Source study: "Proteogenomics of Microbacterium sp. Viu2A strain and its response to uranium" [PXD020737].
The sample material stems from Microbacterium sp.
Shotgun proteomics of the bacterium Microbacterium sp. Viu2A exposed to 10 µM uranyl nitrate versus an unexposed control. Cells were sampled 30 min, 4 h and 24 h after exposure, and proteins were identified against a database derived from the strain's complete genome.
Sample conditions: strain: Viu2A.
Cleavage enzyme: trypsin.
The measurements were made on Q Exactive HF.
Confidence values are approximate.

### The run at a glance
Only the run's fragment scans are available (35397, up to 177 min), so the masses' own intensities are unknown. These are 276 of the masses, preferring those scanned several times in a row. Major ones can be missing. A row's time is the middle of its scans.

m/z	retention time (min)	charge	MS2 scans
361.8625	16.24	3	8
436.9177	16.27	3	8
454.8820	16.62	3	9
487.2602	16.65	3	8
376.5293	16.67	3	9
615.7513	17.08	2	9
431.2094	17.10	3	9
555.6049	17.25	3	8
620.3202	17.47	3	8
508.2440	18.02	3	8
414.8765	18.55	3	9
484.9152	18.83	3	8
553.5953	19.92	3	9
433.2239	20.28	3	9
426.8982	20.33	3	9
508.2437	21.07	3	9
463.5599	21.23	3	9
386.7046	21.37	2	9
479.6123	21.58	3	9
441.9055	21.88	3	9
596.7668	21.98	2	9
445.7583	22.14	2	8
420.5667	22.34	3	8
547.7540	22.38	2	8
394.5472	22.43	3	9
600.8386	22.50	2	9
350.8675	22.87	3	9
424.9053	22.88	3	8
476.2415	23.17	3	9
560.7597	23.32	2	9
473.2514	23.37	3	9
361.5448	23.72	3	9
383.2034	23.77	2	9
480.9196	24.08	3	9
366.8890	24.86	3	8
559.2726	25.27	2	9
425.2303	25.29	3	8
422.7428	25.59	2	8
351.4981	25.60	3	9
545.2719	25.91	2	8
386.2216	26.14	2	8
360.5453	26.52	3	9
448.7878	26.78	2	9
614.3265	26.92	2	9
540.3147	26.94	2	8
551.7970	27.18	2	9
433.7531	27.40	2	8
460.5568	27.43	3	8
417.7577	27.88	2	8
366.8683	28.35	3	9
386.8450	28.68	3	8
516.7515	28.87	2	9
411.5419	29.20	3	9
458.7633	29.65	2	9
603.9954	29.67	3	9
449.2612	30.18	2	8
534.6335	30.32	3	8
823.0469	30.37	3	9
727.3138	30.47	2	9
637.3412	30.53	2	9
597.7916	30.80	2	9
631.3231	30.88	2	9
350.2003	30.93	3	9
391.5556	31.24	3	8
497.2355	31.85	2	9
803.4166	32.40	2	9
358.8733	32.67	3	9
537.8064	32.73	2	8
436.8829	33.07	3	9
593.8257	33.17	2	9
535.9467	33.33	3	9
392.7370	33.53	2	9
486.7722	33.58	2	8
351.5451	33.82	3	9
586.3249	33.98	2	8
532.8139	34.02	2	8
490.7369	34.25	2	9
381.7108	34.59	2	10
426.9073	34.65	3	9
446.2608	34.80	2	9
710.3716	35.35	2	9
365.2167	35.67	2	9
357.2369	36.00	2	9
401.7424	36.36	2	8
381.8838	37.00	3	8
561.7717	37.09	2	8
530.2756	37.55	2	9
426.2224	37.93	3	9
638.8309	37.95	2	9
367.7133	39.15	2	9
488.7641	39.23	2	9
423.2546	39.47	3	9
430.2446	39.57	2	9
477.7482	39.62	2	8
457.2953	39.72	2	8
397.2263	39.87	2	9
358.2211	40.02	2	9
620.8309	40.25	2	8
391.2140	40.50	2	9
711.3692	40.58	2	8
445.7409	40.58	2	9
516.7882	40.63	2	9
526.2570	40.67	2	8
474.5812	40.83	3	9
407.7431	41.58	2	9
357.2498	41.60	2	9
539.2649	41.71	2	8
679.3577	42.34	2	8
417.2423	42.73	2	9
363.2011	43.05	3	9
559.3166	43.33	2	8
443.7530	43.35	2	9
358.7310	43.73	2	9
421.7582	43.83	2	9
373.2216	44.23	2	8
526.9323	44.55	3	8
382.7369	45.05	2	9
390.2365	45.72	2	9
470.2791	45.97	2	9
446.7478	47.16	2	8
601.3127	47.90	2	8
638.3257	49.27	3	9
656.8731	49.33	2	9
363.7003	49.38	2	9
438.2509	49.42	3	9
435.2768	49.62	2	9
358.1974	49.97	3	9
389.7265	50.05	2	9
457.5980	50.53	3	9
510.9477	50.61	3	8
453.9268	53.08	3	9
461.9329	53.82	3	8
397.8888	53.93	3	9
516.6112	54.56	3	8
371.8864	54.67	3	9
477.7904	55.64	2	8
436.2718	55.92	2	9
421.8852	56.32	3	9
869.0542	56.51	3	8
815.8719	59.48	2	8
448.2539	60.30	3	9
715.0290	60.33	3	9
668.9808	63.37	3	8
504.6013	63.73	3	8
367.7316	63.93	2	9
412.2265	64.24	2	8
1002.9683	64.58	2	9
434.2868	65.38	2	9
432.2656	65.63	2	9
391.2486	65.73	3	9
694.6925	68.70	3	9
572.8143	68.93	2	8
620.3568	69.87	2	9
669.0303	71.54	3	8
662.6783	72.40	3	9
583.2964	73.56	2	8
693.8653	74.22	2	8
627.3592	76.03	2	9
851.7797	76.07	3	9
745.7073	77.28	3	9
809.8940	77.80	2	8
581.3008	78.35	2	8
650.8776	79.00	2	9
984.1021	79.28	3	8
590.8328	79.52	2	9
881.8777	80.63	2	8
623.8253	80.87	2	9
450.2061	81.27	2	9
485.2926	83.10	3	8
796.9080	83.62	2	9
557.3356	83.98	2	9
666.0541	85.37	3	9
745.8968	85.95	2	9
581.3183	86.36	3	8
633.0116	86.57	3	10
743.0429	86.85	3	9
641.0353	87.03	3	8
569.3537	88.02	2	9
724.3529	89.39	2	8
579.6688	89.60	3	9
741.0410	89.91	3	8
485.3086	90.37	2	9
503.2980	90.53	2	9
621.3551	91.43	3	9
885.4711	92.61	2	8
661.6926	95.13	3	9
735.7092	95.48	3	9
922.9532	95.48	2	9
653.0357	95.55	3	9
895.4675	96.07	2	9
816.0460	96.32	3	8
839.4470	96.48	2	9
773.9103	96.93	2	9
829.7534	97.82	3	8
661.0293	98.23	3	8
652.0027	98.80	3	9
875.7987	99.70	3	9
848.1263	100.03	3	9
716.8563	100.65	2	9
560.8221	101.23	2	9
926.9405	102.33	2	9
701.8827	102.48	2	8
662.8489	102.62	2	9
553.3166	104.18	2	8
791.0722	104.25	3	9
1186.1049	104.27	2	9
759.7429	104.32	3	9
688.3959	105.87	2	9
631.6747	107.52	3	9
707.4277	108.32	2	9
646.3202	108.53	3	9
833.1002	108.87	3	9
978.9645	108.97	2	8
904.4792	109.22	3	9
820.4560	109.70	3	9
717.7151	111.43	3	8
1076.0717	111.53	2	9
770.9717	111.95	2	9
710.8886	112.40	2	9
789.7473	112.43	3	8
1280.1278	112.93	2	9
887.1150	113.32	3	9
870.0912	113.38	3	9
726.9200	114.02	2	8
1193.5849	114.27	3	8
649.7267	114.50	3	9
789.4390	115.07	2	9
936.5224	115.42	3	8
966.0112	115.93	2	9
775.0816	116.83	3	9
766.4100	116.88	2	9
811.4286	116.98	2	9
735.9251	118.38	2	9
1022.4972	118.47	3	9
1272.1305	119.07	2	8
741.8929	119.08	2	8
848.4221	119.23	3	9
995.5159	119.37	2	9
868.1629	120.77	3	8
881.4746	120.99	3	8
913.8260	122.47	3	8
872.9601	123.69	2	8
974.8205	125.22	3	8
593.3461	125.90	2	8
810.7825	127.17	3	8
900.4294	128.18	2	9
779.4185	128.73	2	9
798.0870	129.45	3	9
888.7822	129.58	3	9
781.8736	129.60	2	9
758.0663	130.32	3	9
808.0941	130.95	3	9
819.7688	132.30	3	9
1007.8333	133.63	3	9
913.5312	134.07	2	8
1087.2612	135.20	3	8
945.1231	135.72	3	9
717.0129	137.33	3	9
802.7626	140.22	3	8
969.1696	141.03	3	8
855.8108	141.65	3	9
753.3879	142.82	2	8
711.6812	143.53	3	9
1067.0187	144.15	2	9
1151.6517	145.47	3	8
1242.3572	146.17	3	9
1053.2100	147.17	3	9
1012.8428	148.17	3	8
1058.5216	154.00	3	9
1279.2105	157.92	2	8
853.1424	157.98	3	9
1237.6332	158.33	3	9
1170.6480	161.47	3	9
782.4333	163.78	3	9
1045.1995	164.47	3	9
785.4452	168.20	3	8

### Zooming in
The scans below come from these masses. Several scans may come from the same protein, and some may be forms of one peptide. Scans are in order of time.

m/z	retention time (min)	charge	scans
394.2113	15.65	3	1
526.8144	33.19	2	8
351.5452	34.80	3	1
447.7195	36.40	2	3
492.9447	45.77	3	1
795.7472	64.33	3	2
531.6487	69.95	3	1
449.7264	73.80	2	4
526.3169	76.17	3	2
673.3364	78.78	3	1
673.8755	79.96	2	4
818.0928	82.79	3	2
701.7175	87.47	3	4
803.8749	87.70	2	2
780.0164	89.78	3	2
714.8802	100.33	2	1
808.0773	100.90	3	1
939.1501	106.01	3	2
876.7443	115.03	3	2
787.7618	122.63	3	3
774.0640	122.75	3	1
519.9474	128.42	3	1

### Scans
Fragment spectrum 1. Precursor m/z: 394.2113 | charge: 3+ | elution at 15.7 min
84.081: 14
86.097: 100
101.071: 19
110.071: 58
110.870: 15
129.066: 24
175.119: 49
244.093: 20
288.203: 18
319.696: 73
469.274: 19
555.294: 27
Proposed peptide: AGDVVREAAHR - fairly high, 90%
Marked peaks:
y1: 175.119
y8(2+): 469.274
y10(2+): 555.294
b2: 129.066
b3: 244.093
a2: 101.071
immonium H: 110.071

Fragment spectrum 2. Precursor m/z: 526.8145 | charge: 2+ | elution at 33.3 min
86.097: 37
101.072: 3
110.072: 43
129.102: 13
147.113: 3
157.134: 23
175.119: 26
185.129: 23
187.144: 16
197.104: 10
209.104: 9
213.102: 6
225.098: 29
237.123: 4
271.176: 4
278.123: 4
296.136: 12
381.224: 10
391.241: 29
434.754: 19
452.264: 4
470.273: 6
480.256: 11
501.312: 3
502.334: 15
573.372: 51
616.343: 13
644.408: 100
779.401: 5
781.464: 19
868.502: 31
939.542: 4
Proposed peptide: LASHAATLLR - high, 99%
Marked peaks:
y1: 175.119
y4: 502.334
y5: 573.372
y6: 644.408
y7: 781.464
y7(2+): 391.241
y8: 868.502
y8(2+): 434.754
y9: 939.542
y9(2+): 470.273
b2: 185.129
b5: 480.256
y2-17: 271.176
a2: 157.134
a5: 452.264
int SH-28: 197.104
int HA: 209.104
int SH: 225.098
int ASH-18: 278.123
int ASH: 296.136
immonium L/I: 86.097
immonium H: 110.072

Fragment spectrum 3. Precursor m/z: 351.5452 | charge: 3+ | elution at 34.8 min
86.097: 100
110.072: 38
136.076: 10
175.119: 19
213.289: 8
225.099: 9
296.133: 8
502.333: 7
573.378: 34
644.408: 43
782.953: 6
The same neutral mass as scan 2, in a different charge state, but 2 min later. The peaks in common include that scan's y1, y4, y5 and y6.
Proposed peptide: LASHAATLLR - fairly high, 90%
Marked peaks:
y1: 175.119
y4: 502.333
y5: 573.378
y6: 644.408
int SH: 225.099
int ASH: 296.133
immonium L/I: 86.097
immonium H: 110.072

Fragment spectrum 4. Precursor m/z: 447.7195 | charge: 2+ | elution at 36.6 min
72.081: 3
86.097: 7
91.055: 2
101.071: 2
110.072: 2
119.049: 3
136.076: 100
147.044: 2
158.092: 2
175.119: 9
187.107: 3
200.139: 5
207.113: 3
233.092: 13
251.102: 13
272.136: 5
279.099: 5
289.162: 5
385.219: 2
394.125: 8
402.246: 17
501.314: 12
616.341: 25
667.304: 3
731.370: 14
Proposed peptide: YDDVLNR - high, 99%
Marked peaks:
y1: 175.119
y2: 289.162
y3: 402.246
y4: 501.314
y5: 616.341
y6: 731.370
b2: 279.099
b3: 394.125
y1-17: 158.092
y2-17: 272.136
y3-17: 385.219
a2: 251.102
immonium V: 72.081
immonium L/I: 86.097
immonium Y: 136.076

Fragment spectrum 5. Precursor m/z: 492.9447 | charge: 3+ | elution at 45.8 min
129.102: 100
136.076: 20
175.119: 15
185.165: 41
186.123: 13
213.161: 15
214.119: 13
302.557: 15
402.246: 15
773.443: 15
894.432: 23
Proposed peptide: KNVLKYDDVLNR - fairly high, 90%
Marked peaks:
y1: 175.119
y3: 402.246
y7: 894.432
immonium Y: 136.076

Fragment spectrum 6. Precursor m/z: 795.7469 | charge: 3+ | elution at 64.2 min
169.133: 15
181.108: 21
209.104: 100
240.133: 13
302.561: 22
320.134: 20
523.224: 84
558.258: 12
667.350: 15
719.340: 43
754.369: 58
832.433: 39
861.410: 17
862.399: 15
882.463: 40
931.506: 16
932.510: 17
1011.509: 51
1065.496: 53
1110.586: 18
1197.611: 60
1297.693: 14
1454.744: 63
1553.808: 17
Proposed peptide: HAEGQPVLVGTVSVEKSEYLSR - fairly high, 90%
Marked peaks:
y5: 667.350
y6: 754.369
y7: 882.463
y8: 1011.509
y9: 1110.586
y10: 1197.611
y13: 1454.744
y14: 1553.808
b2: 209.104
b5: 523.224
b7: 719.340
b8: 832.433
b9: 931.506
b3-18: 320.134
a2: 181.108
b9 M+1: 932.510

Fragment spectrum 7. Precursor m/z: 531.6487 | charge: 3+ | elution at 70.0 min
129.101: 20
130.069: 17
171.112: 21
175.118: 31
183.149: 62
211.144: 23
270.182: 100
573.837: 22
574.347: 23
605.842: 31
Proposed peptide: LGVIPIPTNRPM(ox)IR - fairly high, 90%
Marked peaks:
y1: 175.118
y10(2+): 605.842
b2: 171.112
b3: 270.182
y10-64(2+): 573.837
int IP-28: 183.149
int IP: 211.144

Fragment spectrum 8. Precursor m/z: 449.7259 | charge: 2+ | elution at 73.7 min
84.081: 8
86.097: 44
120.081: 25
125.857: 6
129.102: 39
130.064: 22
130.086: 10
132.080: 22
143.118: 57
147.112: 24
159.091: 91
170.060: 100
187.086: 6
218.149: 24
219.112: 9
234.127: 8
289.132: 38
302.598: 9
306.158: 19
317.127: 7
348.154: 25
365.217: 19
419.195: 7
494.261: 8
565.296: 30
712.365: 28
Proposed peptide: WFAEFAK - high, 99%
Marked peaks:
y1: 147.112
y2: 218.149
y3: 365.217
y4: 494.261
y5: 565.296
y6: 712.365
y1-18: 129.102
y1-17: 130.086
a2: 306.158
int FA: 219.112
int FAE: 348.154
immonium K-17: 84.081
immonium F: 120.081
immonium W: 159.091

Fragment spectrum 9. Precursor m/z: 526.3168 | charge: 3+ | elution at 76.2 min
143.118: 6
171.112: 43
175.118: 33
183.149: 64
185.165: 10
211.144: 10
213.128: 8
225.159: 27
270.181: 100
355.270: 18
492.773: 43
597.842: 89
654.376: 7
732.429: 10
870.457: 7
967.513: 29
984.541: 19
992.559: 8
Relative to scan 7, the neutral mass is about 16.00 Da lighter. The peaks in common include scan 7's b2, b3 and y1. Moved by the same mass, divided by the ion's charge: that scan's y10(2+) to 597.842.
Proposed peptide: LGVIPIPTNRPMIR - fairly high, 90%
Marked peaks:
y1: 175.118
y8: 984.541
y8(2+): 492.773
y10(2+): 597.842
y11(2+): 654.376
y13(2+): 732.429
b2: 171.112
b3: 270.181
y7-17: 870.457
y8-17: 967.513
a2: 143.118
int IP-28: 183.149
int IP: 211.144

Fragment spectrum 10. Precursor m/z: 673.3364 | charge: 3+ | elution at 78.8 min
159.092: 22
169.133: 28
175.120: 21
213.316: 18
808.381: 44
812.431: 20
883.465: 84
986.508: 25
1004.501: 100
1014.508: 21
Proposed peptide: LAARGDVEAMPVDEEFLR - fairly high, 90%
Marked peaks:
y1: 175.120
y6: 808.381
y8: 1004.501
b8: 812.431
b9: 883.465
b10: 1014.508
y8-18: 986.508

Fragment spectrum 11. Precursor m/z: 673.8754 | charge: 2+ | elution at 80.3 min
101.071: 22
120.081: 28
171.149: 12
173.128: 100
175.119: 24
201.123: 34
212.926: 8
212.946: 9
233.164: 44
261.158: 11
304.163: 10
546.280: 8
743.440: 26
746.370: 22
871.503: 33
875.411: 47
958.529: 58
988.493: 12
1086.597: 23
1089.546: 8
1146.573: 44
Proposed peptide: LFQSGAAEAILAR - high, 99%
Marked peaks:
y1: 175.119
y7: 743.440
y9: 871.503
y10: 958.529
y11: 1086.597
b2: 261.158
b9: 875.411
b10: 988.493
a2: 233.164
immonium Q: 101.071
immonium F: 120.081

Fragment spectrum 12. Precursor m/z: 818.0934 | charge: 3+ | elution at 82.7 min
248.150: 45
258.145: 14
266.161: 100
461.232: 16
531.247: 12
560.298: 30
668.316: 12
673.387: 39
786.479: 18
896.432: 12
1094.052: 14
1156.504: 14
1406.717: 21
Proposed peptide: HKPTFANHIDSGDFVIIVNAEK - fairly high, 85%
Marked peaks:
y4: 461.232
y5: 560.298
y6: 673.387
y7: 786.479
y13: 1406.717
y20(2+): 1094.052
b2: 266.161
y2-18: 258.145
b2-18: 248.150
int PTFANH: 668.316

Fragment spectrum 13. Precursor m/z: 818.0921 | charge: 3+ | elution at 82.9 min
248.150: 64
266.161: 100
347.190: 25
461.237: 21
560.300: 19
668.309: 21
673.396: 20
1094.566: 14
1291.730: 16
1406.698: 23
Same precursor as scan 12 and at about the same time. The peaks in common include scan 12's b2, y4, y5, y6 and y13.
Proposed peptide: HKPTFANHIDSGDFVIIVNAEK - fairly high, 90%
Marked peaks:
y3: 347.190
y4: 461.237
y5: 560.300
y6: 673.396
y13: 1406.698
b2: 266.161
b2-18: 248.150
int PTFANH: 668.309

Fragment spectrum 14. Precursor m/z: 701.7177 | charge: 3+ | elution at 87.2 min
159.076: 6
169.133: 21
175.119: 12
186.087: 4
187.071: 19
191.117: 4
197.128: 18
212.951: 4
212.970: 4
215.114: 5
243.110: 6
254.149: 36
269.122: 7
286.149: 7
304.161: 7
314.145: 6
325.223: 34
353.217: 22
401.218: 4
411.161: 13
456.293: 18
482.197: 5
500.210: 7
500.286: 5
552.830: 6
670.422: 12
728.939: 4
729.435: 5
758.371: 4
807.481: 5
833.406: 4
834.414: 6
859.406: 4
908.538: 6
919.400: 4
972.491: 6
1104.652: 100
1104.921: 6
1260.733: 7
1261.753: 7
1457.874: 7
Proposed peptide: ADAGGGAFPVGVPVTHTIPALR - fairly high, 90%
Marked peaks:
y1: 175.119
y4: 456.293
y6: 670.422
y7: 807.481
y8: 908.538
y10: 1104.652
y10(2+): 552.830
y12: 1260.733
y14(2+): 728.939
b2: 187.071
b7: 500.210
b6-18: 411.161
b7-18: 482.197
a2: 159.076
int PV-28: 169.133
int AGG: 186.087
int PV: 197.128
int AGGG: 243.110
int PVG: 254.149
int PVGV: 353.217
int FPVG: 401.218
y14(2+) M+1: 729.435

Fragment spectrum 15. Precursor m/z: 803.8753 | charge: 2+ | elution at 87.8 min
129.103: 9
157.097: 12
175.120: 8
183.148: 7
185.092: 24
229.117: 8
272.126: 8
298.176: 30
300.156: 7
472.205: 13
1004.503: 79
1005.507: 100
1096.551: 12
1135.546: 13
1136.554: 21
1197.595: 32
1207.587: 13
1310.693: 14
Against scan 10, the neutral mass is about 411.25 Da lighter. The peaks in common include scan 10's y1 and y8. Moved by the same mass: scan 10's b9 to 472.205 (b5 here).
Proposed peptide: GDVEAMPVDEEFLR - fairly high, 90%
Marked peaks:
y1: 175.120
y8: 1004.503
y9: 1135.546
b3: 272.126
b5: 472.205
int VEA: 300.156

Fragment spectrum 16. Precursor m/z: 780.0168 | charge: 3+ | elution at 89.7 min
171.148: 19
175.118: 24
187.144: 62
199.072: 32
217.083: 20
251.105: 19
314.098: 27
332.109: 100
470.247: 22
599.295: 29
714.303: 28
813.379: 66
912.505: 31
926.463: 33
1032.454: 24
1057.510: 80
Proposed peptide: DTDYVVMNDEVMIVDEHTGR - fairly high, 90%
Marked peaks:
y1: 175.118
y4: 470.247
y5: 599.295
y6: 714.303
y7: 813.379
y8: 926.463
y9: 1057.510
b2: 217.083
b3: 332.109
b2-18: 199.072
b3-18: 314.098

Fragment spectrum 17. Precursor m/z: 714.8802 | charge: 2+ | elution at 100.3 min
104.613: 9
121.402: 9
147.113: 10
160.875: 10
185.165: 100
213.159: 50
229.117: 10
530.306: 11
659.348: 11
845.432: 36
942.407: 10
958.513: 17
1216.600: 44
Proposed peptide: LVEELWEHFVK - high, 99%
Marked peaks:
y1: 147.113
y4: 530.306
y5: 659.348
y6: 845.432
y7: 958.513
y9: 1216.600
b2: 213.159
a2: 185.165
int VE: 229.117

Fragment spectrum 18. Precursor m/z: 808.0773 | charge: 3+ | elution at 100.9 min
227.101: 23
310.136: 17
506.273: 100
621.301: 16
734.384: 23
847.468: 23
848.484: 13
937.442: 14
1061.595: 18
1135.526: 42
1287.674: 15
Proposed peptide: VGGPHGPGNTFNPETLLLDPYAR - fairly high, 90%
Marked peaks:
y4: 506.273
y5: 621.301
y6: 734.384
y7: 847.468
y9: 1061.595
b12: 1135.526
int PE: 227.101

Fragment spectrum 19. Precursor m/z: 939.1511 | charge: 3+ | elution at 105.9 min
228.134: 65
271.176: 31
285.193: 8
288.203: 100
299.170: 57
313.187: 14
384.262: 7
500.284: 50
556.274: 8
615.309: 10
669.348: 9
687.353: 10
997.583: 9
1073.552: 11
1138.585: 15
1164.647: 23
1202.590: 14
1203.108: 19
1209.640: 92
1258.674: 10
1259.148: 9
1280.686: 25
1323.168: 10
Proposed peptide: AVGALEEDISKLTDDELRNETVELR - fairly high, 90%
Marked peaks:
y2: 288.203
y10: 1258.674
y11(2+): 687.353
y18(2+): 1073.552
y20(2+): 1202.590
y21(2+): 1259.148
y23(2+): 1323.168
b3: 228.134
b4: 299.170
y2-17: 271.176
b12-17: 1209.640

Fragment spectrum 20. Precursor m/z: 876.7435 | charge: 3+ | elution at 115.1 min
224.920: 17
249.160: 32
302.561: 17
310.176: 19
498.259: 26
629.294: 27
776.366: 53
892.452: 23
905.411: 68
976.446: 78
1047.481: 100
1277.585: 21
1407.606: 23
Proposed peptide: LYDKLAGMTGTAETEAAEFMSTYK - fairly high, 90%
Marked peaks:
y2: 310.176
y4: 498.259
y5: 629.294
y6: 776.366
y7: 905.411
y8: 976.446
y9: 1047.481
y11: 1277.585
b8: 892.452
a2: 249.160

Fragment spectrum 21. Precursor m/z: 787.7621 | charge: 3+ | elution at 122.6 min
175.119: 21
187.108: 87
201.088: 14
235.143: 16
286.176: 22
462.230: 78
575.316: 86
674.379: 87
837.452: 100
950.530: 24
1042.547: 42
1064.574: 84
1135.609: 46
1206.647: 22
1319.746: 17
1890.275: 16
Proposed peptide: SVVAEEAEKVIAAGGLYVLGTER - high, 99%
Marked peaks:
y1: 175.119
y4: 462.230
y5: 575.316
y6: 674.379
y7: 837.452
y8: 950.530
y10: 1064.574
y11: 1135.609
y12: 1206.647
y13: 1319.746
b2: 187.108
b3: 286.176
b10: 1042.547
int AE: 201.088

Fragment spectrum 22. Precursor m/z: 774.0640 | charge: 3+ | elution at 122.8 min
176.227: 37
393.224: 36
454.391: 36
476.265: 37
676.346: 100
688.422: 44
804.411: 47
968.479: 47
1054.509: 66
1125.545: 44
Proposed peptide: GVHVITVNDFLASYQAELMGR - fairly high, 90%
Marked peaks:
y4: 476.265
y6: 676.346
y7: 804.411
y9: 1054.509
y10: 1125.545
b4: 393.224
b7-18: 688.422

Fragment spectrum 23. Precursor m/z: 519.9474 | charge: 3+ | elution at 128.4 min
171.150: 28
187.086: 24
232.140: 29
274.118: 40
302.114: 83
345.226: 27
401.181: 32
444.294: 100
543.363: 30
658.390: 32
Proposed peptide: DWVVIDATDVVLGR - high, 99%
Marked peaks:
y2: 232.140
y3: 345.226
y4: 444.294
y5: 543.363
y6: 658.390
b2: 302.114
b3: 401.181
a2: 274.118

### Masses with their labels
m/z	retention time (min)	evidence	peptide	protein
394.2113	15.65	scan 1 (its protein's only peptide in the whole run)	AGDVVREAAHR	Septum formation-related domain-containing protein (A0A147FB41) (rests on one peptide)
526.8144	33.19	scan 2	LASHAATLLR	rplM
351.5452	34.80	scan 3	LASHAATLLR	rplM
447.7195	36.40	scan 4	YDDVLNR	secA
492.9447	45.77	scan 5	KNVLKYDDVLNR	secA
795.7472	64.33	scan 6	HAEGQPVLVGTVSVEKSEYLSR	secA
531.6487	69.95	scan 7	LGVIPIPTNRPM(ox)IR	secA
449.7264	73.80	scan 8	WFAEFAK	secA
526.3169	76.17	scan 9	LGVIPIPTNRPMIR	secA
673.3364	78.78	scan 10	LAARGDVEAMPVDEEFLR	lysS
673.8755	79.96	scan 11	LFQSGAAEAILAR	secA
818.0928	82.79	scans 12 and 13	HKPTFANHIDSGDFVIIVNAEK	rplM
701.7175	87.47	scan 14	ADAGGGAFPVGVPVTHTIPALR	lysS
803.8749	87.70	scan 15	GDVEAMPVDEEFLR	lysS
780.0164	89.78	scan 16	DTDYVVMNDEVMIVDEHTGR	secA
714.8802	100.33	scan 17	LVEELWEHFVK	lysS
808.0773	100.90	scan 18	VGGPHGPGNTFNPETLLLDPYAR	glgX
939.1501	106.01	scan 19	AVGALEEDISKLTDDELRNETVELR	secA
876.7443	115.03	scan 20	LYDKLAGMTGTAETEAAEFMSTYK	secA
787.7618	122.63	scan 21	SVVAEEAEKVIAAGGLYVLGTER	secA
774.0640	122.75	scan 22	GVHVITVNDFLASYQAELMGR	secA
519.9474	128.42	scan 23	DWVVIDATDVVLGR	rplM

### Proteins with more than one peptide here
- Scans 2, 3, 12, 13 and 23: 3 peptides of 50S ribosomal protein L13 (rplM, A0ACD4B998, Microbacterium maritypicum). These scans cover residues 15-38 and 41-62 of its 148 residues.
- Scans 4, 5, 6, 7, 8, 9, 11, 16, 19, 20, 21 and 22: 11 peptides of Protein translocase subunit SecA (secA, A0AAJ5V9M0, Microbacterium maritypicum). These scans cover residues 26-50, 124-144, 235-241, 305-324, 365-402, 428-449, 536-558, 594-606 and 640-651 of its 933 residues.
- Scans 10, 14, 15 and 17: 4 peptides of Lysine--tRNA ligase (lysS, A0ACD4B866, Microbacterium maritypicum). These scans cover residues 40-61, 380-390 and 455-472 of its 510 residues.